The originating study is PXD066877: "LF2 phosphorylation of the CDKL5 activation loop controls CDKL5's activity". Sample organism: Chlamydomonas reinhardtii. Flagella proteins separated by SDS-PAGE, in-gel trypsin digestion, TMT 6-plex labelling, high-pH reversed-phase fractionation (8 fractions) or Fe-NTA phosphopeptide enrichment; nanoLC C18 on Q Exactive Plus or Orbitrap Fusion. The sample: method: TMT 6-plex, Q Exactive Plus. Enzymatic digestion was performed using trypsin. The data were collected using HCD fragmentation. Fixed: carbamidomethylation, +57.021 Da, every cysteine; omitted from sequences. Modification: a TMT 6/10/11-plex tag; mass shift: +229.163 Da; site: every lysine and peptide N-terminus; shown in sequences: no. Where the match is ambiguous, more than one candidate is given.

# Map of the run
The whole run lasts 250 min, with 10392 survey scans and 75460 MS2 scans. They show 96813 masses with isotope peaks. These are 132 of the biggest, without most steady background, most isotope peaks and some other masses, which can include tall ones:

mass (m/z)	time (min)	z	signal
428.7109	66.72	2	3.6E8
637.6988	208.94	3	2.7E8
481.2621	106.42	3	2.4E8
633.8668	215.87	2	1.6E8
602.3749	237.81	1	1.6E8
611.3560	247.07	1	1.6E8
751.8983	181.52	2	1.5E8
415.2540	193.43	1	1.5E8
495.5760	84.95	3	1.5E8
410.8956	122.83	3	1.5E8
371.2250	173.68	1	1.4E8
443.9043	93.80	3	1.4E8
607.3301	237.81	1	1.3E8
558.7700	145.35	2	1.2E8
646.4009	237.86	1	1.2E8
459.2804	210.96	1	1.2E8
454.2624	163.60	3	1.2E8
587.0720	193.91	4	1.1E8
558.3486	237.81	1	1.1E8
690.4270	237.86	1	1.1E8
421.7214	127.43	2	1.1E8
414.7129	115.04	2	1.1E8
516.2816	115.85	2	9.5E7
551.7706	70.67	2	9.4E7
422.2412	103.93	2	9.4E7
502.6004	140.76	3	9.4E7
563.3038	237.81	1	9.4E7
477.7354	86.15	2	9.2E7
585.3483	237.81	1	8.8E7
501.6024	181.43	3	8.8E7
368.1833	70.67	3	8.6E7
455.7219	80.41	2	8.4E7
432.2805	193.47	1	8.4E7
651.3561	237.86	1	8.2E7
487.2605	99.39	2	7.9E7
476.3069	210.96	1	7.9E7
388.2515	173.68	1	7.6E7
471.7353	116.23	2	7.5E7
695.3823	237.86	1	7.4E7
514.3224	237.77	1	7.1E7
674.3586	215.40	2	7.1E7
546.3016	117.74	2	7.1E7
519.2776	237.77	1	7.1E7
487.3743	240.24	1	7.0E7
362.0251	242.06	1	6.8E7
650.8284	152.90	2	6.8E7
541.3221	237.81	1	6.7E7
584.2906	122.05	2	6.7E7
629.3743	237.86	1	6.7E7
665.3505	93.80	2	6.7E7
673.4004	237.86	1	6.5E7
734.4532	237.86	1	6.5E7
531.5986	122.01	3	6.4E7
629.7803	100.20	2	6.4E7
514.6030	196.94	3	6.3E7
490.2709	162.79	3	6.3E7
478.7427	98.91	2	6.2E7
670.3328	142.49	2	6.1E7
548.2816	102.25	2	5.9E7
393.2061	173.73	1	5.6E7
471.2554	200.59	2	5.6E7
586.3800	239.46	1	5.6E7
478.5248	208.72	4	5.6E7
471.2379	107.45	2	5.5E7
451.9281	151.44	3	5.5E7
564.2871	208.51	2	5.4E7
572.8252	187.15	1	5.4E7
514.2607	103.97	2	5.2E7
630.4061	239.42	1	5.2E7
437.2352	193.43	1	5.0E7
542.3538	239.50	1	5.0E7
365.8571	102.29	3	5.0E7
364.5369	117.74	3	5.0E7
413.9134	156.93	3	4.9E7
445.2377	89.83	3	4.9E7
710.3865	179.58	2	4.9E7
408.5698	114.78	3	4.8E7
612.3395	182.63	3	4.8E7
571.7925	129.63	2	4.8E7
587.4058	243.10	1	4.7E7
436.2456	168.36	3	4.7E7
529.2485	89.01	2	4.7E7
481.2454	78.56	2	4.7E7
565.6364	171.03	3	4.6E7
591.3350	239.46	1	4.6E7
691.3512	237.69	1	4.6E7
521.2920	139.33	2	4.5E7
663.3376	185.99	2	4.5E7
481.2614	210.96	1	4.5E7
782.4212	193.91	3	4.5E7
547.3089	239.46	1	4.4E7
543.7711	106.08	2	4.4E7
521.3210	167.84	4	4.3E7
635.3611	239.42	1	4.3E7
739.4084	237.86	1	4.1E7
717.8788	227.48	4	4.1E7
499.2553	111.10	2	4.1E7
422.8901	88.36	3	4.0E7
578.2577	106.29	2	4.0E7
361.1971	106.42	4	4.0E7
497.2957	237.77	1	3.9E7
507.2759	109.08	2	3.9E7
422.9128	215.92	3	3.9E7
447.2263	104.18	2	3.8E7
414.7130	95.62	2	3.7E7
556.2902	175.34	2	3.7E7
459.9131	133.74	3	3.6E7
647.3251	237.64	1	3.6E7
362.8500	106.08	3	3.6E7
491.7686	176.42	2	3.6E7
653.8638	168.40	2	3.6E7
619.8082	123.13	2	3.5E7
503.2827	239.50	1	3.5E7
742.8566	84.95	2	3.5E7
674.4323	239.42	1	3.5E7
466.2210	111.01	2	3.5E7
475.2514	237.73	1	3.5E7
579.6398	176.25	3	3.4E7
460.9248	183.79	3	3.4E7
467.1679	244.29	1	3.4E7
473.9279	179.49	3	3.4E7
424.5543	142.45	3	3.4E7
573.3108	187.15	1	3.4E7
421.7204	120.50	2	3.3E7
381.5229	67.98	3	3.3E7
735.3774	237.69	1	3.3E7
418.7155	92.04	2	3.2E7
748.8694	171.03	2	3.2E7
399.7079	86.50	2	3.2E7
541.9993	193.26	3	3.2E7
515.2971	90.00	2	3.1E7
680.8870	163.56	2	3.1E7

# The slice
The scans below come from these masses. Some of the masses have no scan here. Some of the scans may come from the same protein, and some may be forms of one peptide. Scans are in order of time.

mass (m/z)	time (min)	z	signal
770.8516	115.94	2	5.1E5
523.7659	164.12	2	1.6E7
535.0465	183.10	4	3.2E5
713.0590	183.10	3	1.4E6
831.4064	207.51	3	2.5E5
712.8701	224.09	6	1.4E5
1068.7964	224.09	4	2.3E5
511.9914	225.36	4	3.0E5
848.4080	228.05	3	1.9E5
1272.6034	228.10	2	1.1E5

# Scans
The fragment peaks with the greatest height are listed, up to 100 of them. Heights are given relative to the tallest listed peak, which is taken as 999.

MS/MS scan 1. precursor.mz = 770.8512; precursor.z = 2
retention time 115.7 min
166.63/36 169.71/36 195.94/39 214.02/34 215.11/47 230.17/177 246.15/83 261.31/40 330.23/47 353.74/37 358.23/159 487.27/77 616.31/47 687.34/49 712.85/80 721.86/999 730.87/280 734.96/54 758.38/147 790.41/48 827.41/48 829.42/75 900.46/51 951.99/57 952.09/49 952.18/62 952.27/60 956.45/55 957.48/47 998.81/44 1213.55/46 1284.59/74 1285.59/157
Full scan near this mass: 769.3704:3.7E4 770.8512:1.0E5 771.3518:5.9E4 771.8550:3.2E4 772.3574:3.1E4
Proposed sequence: QEEAAAAGGGGS[Phospho]AR (99%)
Source protein: TRP-like ion channel (CHLRE_10g452950v5, Q0Z852)
Peaks accounted for:
cleaved tag 230.17
y2 246.15
a1 330.23
b1 358.23
b2 487.27
b3 616.31
b4 687.34
parent-H3PO4²⁺ 721.86
b5 758.38
y11-H3PO4 827.41
b6 829.42
b7 900.46
y12-H3PO4 956.45
b8 957.48

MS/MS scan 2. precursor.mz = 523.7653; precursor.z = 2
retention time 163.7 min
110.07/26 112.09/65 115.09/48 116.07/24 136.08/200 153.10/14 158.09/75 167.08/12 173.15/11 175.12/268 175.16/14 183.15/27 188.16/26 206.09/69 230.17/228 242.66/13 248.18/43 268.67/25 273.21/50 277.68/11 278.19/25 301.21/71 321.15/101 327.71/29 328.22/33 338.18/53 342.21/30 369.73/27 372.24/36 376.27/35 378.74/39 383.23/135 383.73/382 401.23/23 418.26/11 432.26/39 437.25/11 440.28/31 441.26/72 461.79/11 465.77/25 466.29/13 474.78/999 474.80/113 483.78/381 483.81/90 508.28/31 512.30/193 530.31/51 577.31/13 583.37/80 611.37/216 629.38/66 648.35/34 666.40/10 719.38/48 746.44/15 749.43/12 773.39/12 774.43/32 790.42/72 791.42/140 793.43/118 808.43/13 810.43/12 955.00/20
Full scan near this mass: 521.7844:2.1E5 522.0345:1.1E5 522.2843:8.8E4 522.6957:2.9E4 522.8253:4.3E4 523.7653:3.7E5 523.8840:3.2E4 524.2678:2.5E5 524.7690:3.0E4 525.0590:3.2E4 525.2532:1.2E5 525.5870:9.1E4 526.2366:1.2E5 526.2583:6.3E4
Proposed sequence: AAS[Phospho]AVYR (99%)
Source protein: Uncharacterized protein (CHLRE_06g308650v5, A0A2K3DRI4)
Peaks accounted for:
R-NH3 immonium 112.09
Y immonium 136.08
y1-NH3 158.09
y1 175.12
cleaved tag 230.17
a1 273.21
b1 301.21
y2-NH3 321.15
y2 338.18
b2 372.24
y3 437.25
b3-H3PO4 441.26
parent-H3PO4²⁺ 474.78
y4 508.28
b4-H3PO4 512.30
y5-H3PO4 577.31
b5-H3PO4 611.37
y6-H3PO4 648.35
b6-H3PO4 774.43

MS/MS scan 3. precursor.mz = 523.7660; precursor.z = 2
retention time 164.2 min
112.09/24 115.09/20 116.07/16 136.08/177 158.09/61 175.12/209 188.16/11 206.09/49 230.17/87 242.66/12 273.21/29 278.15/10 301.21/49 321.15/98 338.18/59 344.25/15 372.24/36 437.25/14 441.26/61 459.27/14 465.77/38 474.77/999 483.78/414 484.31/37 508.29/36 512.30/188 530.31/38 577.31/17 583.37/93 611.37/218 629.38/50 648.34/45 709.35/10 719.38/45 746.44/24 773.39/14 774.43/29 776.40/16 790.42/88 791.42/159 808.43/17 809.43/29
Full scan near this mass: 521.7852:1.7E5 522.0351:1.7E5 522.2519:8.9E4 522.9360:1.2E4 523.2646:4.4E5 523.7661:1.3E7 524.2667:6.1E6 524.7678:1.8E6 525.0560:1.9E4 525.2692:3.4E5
Same precursor as scan 2. Shared peaks include that scan's b1, b2, y1, y2, y3 and y4.
Proposed sequence: AAS[Phospho]AVYR (99%)
Source protein: Uncharacterized protein (CHLRE_06g308650v5, A0A2K3DRI4)
Peaks accounted for:
R-NH3 immonium 112.09
Y immonium 136.08
y1-NH3 158.09
y1 175.12
cleaved tag 230.17
a1 273.21
b1 301.21
y2-NH3 321.15
y2 338.18
a2 344.25
b2 372.24
y3 437.25
b3-H3PO4 441.26
parent-H3PO4²⁺ 474.77
y4 508.29
b4-H3PO4 512.30
y5-H3PO4 577.31
b5-H3PO4 611.37
y6-H3PO4 648.34
b5 709.35
b6-H3PO4 774.43

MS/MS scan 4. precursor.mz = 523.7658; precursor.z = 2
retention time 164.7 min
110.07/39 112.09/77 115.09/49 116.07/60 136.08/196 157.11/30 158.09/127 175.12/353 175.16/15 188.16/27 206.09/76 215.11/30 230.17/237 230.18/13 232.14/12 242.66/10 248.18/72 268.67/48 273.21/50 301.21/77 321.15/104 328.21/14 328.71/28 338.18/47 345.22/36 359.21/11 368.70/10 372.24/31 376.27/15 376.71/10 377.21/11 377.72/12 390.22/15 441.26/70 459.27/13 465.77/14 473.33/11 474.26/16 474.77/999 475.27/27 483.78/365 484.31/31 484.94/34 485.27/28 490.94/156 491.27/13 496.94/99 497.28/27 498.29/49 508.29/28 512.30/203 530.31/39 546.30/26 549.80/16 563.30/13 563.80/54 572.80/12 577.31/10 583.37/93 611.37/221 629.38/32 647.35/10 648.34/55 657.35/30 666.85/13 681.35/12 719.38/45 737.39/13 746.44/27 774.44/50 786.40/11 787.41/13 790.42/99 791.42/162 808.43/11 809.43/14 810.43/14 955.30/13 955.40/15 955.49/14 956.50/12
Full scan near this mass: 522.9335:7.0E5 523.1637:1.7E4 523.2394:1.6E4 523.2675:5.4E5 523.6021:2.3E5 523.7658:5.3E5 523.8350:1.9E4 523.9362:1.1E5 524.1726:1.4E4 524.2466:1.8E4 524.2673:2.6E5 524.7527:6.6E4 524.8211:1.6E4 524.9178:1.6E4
Same precursor as scan 3. The peaks in common include scan 3's b1, b2, y1, y2 and y4.
Proposed sequence: AAS[Phospho]AVYR (98%)
Source protein: Uncharacterized protein (CHLRE_06g308650v5, A0A2K3DRI4)
Peaks accounted for:
R-NH3 immonium 112.09
Y immonium 136.08
y1-H2O 157.11
y1-NH3 158.09
y1 175.12
cleaved tag 230.17
a1 273.21
b1 301.21
y2-NH3 321.15
y2 338.18
b2 372.24
b3-H3PO4 441.26
parent-H3PO4²⁺ 474.77
y4 508.29
b4-H3PO4 512.30
y5-H3PO4 577.31
b5-H3PO4 611.37
y6-H3PO4 648.34

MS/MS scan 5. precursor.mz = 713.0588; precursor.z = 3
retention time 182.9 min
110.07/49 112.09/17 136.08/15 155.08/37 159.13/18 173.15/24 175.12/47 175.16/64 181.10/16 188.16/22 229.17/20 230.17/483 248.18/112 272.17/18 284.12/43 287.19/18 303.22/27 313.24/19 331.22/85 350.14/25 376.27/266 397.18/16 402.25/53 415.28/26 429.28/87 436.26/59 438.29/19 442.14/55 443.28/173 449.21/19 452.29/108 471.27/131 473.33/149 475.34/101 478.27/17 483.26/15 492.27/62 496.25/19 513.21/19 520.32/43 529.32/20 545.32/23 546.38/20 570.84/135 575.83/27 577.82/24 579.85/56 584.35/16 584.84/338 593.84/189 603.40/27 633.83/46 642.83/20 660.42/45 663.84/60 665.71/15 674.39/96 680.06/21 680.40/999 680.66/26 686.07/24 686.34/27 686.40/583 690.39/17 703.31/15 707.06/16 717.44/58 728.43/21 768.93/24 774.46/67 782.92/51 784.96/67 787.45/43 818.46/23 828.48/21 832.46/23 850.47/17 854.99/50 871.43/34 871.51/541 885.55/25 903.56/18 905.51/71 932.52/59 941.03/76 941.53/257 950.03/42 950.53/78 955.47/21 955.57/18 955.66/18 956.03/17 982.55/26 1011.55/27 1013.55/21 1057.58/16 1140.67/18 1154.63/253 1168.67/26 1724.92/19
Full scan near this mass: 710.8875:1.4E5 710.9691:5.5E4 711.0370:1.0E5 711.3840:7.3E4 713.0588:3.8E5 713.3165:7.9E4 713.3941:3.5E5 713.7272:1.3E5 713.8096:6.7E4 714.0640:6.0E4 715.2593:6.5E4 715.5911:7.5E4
Proposed sequence: TAS[Phospho]GKPGEPGGGGAVK (99%)
Source protein: TRP-like ion channel (CHLRE_10g452950v5, Q0Z852)
Peaks accounted for:
PG internal 155.08
cleaved tag 230.17
PGE internal 284.12
a1 303.22
b1 331.22
y1 376.27
PGGGGA internal 397.18
b2 402.25
GK internal 415.28
y8²⁺ 436.26
b5-H3PO4²⁺ 443.28
b3-H3PO4 471.27
y2 475.34
b5-H2O²⁺ 483.26
b5²⁺ 492.27
b7-H3PO4²⁺ 520.32
y3 546.38
y11²⁺ 577.82
b8-H3PO4²⁺ 584.84
y4 603.40
b8²⁺ 633.83
y5 660.42
parent-H3PO4³⁺ 680.40
b11-H3PO4²⁺ 690.39
parent-H2O³⁺ 707.06
y6 717.44
y7 774.46
b14-H3PO4²⁺ 782.92
y13²⁺ 784.96
b15-H3PO4²⁺ 832.46
y15-H3PO4²⁺ 854.99
y8 871.51
b5-H3PO4 885.55
y9-H2O 982.55
y10 1057.58
y11 1154.63
b8-H3PO4 1168.67

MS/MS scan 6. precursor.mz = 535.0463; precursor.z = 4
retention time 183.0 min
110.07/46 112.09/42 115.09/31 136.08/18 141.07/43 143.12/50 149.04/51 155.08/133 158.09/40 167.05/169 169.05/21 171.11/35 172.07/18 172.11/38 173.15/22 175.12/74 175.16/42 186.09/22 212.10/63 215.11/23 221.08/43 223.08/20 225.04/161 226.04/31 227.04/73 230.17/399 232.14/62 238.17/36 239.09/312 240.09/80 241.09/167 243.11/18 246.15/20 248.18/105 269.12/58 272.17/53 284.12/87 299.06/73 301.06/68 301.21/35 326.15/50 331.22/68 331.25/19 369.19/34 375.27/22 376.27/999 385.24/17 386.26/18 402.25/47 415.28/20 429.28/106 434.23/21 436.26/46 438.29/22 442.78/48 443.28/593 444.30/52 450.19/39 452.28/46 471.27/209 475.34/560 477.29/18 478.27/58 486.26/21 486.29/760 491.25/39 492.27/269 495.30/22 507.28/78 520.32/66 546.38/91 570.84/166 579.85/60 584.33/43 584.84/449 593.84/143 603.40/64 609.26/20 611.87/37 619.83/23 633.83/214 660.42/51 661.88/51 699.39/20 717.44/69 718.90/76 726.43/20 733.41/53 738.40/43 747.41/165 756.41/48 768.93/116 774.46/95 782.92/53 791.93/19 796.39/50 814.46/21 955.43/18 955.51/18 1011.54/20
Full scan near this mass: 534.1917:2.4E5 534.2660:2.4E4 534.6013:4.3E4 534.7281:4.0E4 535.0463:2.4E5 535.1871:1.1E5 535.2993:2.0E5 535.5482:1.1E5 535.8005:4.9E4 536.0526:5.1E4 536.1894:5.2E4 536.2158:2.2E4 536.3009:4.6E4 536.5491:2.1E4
Same neutral mass as scan 5, at another charge and at about the same time. The peaks in common include scan 5's y1, y2, y3, y4, y5, y6, y7 and y8²⁺.
Proposed sequence: TAS[Phospho]GKPGEPGGGGAVK (99%)
Source protein: TRP-like ion channel (CHLRE_10g452950v5, Q0Z852)
Peaks accounted for:
AV-CO internal 143.12
PG internal 155.08
AV internal 171.11
GGG internal 172.07
GGA internal 186.09
PGG internal 212.10
cleaved tag 230.17
y2²⁺ 238.17
GGGA internal 243.11
PGGG internal 269.12
PGE internal 284.12
PGGGG internal 326.15
b1 331.22
y1 376.27
b2 402.25
GK internal 415.28
y8²⁺ 436.26
b5-H3PO4²⁺ 443.28
b3-H3PO4 471.27
y2 475.34
b5²⁺ 492.27
b7-H3PO4²⁺ 520.32
y3 546.38
b8-H3PO4²⁺ 584.84
y4 603.40
b8²⁺ 633.83
y5 660.42
b10-H3PO4²⁺ 661.88
y6 717.44
b12-H3PO4²⁺ 718.90
b13-H3PO4²⁺ 747.41
y7 774.46
b14-H3PO4²⁺ 782.92
b13²⁺ 796.39

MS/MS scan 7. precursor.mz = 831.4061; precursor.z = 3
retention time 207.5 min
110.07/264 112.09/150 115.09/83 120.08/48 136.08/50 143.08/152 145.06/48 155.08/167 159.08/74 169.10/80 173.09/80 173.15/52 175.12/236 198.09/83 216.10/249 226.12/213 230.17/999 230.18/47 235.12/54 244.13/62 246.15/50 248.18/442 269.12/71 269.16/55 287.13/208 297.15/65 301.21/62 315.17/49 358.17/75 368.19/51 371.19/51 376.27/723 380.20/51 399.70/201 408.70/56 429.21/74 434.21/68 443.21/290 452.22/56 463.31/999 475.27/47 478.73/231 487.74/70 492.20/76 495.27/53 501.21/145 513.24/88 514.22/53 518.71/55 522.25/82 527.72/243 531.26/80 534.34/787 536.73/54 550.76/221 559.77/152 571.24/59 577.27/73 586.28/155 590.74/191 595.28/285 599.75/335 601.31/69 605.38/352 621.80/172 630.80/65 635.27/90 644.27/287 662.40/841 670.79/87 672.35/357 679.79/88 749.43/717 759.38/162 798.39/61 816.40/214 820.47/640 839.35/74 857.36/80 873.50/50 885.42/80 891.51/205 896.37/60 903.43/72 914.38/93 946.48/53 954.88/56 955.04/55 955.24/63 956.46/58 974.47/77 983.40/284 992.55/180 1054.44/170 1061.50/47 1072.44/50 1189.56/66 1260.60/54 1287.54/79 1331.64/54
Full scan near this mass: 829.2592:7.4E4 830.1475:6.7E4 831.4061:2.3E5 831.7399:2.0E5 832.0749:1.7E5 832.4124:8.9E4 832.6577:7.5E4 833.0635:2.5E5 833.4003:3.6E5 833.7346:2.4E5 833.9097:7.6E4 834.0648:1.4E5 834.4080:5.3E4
Proposed sequence: ASSGS[Phospho]ASGSASGAAAATAASGAASK (90%); alternatively ASS[Phospho]GSASGSASGAAAATAASGAASK (5%)
Positional isomers that this scan does not fully resolve.
Source protein: Uncharacterized protein (CHLRE_06g308650v5, A0A2K3DRI4)
Peaks accounted for, taking the likeliest candidate:
AA-CO internal 115.09
AA internal 143.08
SG internal 145.06
AT-H2O internal 155.08
AS internal 159.08
AT internal 173.09
ASG-H2O internal 198.09
ASG internal 216.10
AAT-H2O internal 226.12
cleaved tag 230.17
AAT internal 244.13
ASGA internal 287.13
b1 301.21
AAAT internal 315.17
y1 376.27
y2 463.31
b3 475.27
y3 534.34
b5-H3PO4 601.31
y4 605.38
y5 662.40
b6-H3PO4 672.35
y6 749.43
b7-H3PO4 759.38
b8-H3PO4 816.40
y7 820.47
b7-H2O 839.35
b7 857.36
y8-H2O 873.50
y8 891.51
b8-H2O 896.37
b9-H3PO4 903.43
b8 914.38
b10-H3PO4 974.47
b9-H2O 983.40
y9 992.55
b10-H2O 1054.44
b11-H3PO4 1061.50
b10 1072.44
b13-H3PO4 1189.56
b14-H3PO4 1260.60
b13 1287.54
b15-H3PO4 1331.64

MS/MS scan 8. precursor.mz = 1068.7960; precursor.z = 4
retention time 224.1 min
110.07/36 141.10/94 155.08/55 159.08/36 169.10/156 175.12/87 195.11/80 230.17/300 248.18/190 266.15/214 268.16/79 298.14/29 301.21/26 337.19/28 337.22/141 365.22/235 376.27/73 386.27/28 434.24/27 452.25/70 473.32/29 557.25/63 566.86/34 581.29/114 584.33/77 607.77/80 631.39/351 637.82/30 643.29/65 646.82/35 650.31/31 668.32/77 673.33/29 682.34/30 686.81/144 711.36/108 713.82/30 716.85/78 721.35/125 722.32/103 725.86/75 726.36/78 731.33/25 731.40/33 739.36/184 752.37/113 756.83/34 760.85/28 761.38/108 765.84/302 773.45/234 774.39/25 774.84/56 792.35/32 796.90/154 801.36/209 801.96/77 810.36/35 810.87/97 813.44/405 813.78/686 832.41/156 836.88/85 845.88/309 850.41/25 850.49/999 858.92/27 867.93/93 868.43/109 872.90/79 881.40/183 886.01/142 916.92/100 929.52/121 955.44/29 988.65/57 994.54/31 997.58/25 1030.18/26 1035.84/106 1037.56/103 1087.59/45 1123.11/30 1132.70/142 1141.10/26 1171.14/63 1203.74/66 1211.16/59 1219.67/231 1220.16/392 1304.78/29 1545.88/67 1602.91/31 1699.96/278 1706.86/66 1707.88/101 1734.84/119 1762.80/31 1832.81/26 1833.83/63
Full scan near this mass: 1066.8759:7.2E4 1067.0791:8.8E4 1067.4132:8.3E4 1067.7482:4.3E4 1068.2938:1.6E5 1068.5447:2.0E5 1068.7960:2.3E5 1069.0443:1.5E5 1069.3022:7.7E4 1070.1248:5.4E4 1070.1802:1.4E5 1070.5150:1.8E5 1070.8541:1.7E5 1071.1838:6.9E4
Proposed sequence: RESFSSQTAS[Phospho]ASAAAAPPAVSESAPGPGSTAGSKPASK at M+2 (45%); alternatively RESFSSQT[Phospho]ASASAAAAPPAVSESAPGPGSTAGSKPASK at M+2 (20%); alternatively RESFSS[Phospho]QTASASAAAAPPAVSESAPGPGSTAGSKPASK at M+2 (10%); alternatively RESFS[Phospho]SQTASASAAAAPPAVSESAPGPGSTAGSKPASK at M+2 (10%)
Positional isomers that this scan does not fully resolve.
Source protein: Uncharacterized protein (CHLRE_06g308650v5, A0A2K3DRI4)
Peaks accounted for, taking the likeliest candidate:
AP-CO internal 141.10
PG internal 155.08
AS internal 159.08
AP internal 169.10
PP internal 195.11
cleaved tag 230.17
APP internal 266.15
PAV internal 268.16
AAPP internal 337.19
PPAV internal 365.22
y1 376.27
b1 386.27
PPAVS internal 452.25
y7²⁺ 566.86
PPAVSE internal 581.29
b3-H2O 584.33
y4 631.39
b10-H3PO4²⁺ 646.82
b11-H3PO4²⁺ 682.34
b10-H2O²⁺ 686.81
b11-H2O²⁺ 722.32
b12-H3PO4²⁺ 725.86
b12-H3PO4²⁺ M+1 726.36
b11²⁺ 731.33
b4-H2O 731.40
b13-H3PO4²⁺ 761.38
b12-H2O²⁺ 765.84
y12²⁺ 773.45
b12²⁺ 774.84
b14-H3PO4²⁺ 796.90
b13-H2O²⁺ 801.36
y13²⁺ 801.96
b13²⁺ 810.36
b13²⁺ M+1 810.87
y22³⁺ 813.44
y22³⁺ M+1 813.78
b15-H3PO4²⁺ 832.41
b14-H2O²⁺ 836.88
b14²⁺ 845.88
y14²⁺ 850.49
b16-H3PO4²⁺ 867.93
b16-H3PO4²⁺ M+1 868.43
b15²⁺ 881.40
y15²⁺ 886.01
b16²⁺ 916.92
y16²⁺ 929.52
y5 988.65
y18²⁺ 1037.56
y7 1132.70
y21²⁺ 1171.14
y8 1203.74
y22-NH3²⁺ 1211.16
y22²⁺ 1219.67
y22²⁺ M+1 1220.16
y9 1304.78
y13 1602.91
y14 1699.96
b16-H3PO4 1734.84
b16 1832.81

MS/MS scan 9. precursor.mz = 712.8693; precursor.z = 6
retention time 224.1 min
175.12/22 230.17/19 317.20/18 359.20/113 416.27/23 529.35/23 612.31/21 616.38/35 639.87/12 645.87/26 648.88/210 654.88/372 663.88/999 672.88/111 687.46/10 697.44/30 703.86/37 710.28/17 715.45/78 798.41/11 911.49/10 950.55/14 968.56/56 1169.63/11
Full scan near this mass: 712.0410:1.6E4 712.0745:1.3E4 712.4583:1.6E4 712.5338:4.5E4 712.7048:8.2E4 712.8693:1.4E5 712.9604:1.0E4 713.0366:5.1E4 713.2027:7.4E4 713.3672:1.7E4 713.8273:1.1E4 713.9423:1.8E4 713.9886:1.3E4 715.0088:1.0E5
Proposed sequence: RESFSSQTASASAAAAPPAVSESAPGPGSTAGSKPAS[Phospho]K at M+2 (10%); alternatively RESFSSQTASASAAAAPPAVSESAPGPGSTAGS[Phospho]KPASK at M+2 (10%); alternatively SDDAAGGAAAPDAEEASQATAAAPPTAIKTRSSSSSRPSR (5%); alternatively RESFSSQTASASAAAAPPAVSESAPGPGS[Phospho]TAGSKPASK at M+2 (5%)
Source protein: Uncharacterized protein (CHLRE_06g308650v5, A0A2K3DRI4), if the peptide is right
Peaks accounted for, taking the likeliest candidate:
cleaved tag 230.17
y6-H3PO4²⁺ 529.35
b9²⁺ 612.31

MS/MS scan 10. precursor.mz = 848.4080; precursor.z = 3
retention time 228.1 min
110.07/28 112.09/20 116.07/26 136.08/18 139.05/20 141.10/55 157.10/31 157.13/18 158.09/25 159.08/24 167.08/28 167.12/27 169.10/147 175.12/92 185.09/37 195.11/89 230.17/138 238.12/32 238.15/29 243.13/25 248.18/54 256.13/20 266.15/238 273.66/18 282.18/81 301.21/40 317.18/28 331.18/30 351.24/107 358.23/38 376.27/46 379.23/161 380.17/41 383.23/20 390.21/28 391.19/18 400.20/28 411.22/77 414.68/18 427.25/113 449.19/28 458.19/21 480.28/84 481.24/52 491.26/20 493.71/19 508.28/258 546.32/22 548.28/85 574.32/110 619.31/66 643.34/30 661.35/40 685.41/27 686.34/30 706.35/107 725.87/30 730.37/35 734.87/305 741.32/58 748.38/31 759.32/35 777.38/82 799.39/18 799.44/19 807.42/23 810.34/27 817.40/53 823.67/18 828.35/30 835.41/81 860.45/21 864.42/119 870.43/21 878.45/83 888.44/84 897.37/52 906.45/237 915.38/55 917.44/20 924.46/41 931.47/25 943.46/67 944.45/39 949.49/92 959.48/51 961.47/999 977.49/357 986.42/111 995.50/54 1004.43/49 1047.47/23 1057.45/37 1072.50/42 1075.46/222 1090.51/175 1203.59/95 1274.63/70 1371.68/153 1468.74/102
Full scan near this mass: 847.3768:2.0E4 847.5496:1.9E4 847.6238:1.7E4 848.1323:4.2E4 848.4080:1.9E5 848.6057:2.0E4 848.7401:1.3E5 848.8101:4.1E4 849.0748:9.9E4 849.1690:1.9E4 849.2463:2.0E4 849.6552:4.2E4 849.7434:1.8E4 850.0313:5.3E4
Proposed sequence: AGS[Phospho]FSSSAAPPALEPSASAGTGASR (99%)
Source protein: Uncharacterized protein (CHLRE_06g308650v5, A0A2K3DRI4)
Peaks accounted for:
R-NH3 immonium 112.09
AP-CO internal 141.10
PS-CO internal 157.10
y1-NH3 158.09
SA internal 159.08
PS-H2O internal 167.08
PP-CO internal 167.12
AP internal 169.10
y1 175.12
PS internal 185.09
PP internal 195.11
cleaved tag 230.17
PSA-H2O internal 238.12
LE internal 243.13
PSA internal 256.13
APP internal 266.15
PAL internal 282.18
b1 301.21
b2 358.23
PPAL internal 379.23
y4 390.21
PALE internal 411.22
b3-H3PO4 427.25
y11²⁺ 481.24
y5 491.26
PPALE internal 508.28
y6 548.28
b4-H3PO4 574.32
y7 619.31
b5-H3PO4 661.35
y15²⁺ 686.34
y8 706.35
y16-H2O²⁺ 725.87
y16²⁺ 734.87
b5-H2O 741.32
b6-H3PO4 748.38
b5 759.32
y9 777.38
b6-H2O 828.35
b7-H3PO4 835.41
y10 864.42
b8-H3PO4 906.45
b7-H2O 915.38
y11-H2O 943.46
y11-NH3 944.45
y11 961.47
b9-H3PO4 977.49
b8-H2O 986.42
b8 1004.43
a9 1047.47
b9-H2O 1057.45
y12-H2O 1072.50
b9 1075.46
y12 1090.51
y13 1203.59
y14 1274.63
y15 1371.68
y16 1468.74

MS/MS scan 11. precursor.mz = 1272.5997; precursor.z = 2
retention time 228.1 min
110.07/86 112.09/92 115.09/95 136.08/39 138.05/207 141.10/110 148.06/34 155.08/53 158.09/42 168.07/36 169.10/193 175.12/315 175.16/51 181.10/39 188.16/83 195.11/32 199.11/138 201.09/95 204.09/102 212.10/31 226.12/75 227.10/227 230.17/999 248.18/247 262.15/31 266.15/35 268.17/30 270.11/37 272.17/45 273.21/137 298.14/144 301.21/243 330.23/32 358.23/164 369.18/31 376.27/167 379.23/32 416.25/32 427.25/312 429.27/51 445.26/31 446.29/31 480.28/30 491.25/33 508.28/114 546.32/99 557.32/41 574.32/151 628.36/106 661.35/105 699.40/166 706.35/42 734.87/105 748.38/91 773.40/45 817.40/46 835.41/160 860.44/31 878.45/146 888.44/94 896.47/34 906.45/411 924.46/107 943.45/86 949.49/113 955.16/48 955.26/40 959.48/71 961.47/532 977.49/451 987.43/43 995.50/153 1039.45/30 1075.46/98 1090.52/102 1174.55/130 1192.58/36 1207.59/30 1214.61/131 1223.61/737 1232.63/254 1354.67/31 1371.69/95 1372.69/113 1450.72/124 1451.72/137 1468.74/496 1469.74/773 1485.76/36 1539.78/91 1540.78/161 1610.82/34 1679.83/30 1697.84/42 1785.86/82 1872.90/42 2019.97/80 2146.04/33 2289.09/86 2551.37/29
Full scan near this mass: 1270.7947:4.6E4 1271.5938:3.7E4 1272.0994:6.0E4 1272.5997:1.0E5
Proposed sequence: AGS[Phospho]FSSSAAPPALEPSASAGTGASR at M+1 (40%); alternatively AGSFS[Phospho]SSAAPPALEPSASAGTGASR at M+1 (30%); alternatively AGSFSS[Phospho]SAAPPALEPSASAGTGASR at M+1 (25%); alternatively AGSFSSS[Phospho]AAPPALEPSASAGTGASR at M+1 (5%)
Positional isomers that this scan does not fully resolve.
Source protein: Uncharacterized protein (CHLRE_06g308650v5, A0A2K3DRI4)
Peaks accounted for, taking the likeliest candidate:
R-NH3 immonium 112.09
y1-NH3 158.09
y1 175.12
cleaved tag 230.17
y2 262.15
APP internal 266.15
a1 273.21
b1 301.21
a2 330.23
b2 358.23
PPAL internal 379.23
b3-H3PO4 427.25
y5 491.25
PPALE internal 508.28
b4-H3PO4 574.32
b5-H3PO4 661.35
y8 706.35
y16²⁺ 734.87
b6-H3PO4 748.38
b7-H3PO4 835.41
b8-H3PO4 906.45
y11-H2O 943.45
y11 961.47
b9-H3PO4 977.49
b9 1075.46
y12 1090.52
y15 1371.69
y15 M+1 1372.69
y16-H2O 1450.72
y16-NH3 1451.72
y16 1468.74
y16 M+1 1469.74
y17 1539.78
y17 M+1 1540.78
y19-H2O 1679.83
y19 1697.84

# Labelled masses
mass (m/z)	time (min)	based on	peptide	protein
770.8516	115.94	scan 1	QEEAAAAGGGGS[Phospho]AR	TRP-like ion channel (Q0Z852)
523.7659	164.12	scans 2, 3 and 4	AAS[Phospho]AVYR	Uncharacterized protein (A0A2K3DRI4)
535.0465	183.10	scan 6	TAS[Phospho]GKPGEPGGGGAVK	TRP-like ion channel (Q0Z852)
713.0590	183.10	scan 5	TAS[Phospho]GKPGEPGGGGAVK	TRP-like ion channel (Q0Z852)
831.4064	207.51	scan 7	ASSGS[Phospho]ASGSASGAAAATAASGAASK (site uncertain)	Uncharacterized protein (A0A2K3DRI4)
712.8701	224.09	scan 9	RESFSSQTASASAAAAPPAVSESAPGPGSTAGSKPAS[Phospho]K at M+2 (only a guess)	Uncharacterized protein (A0A2K3DRI4), if the peptide is right
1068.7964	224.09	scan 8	RESFSSQTAS[Phospho]ASAAAAPPAVSESAPGPGSTAGSKPASK at M+2 (site uncertain)	Uncharacterized protein (A0A2K3DRI4)
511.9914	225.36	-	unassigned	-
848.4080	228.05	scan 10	AGS[Phospho]FSSSAAPPALEPSASAGTGASR	Uncharacterized protein (A0A2K3DRI4)
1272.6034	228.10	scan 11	AGS[Phospho]FSSSAAPPALEPSASAGTGASR at M+1 (site uncertain)	Uncharacterized protein (A0A2K3DRI4)

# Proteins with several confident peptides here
- Scans 1, 5 and 6: 2 peptides of TRP-like ion channel (CHLRE_10g452950v5, Q0Z852). These scans cover residues 251-264 and 311-326 of its 901 residues.
- Scans 2, 3, 4, 7, 8, 10 and 11: 4 peptides of Uncharacterized protein (CHLRE_06g308650v5, A0A2K3DRI4). These scans cover residues 208-214 and 248-335 of its 940 residues. Scan 9 may belong here too.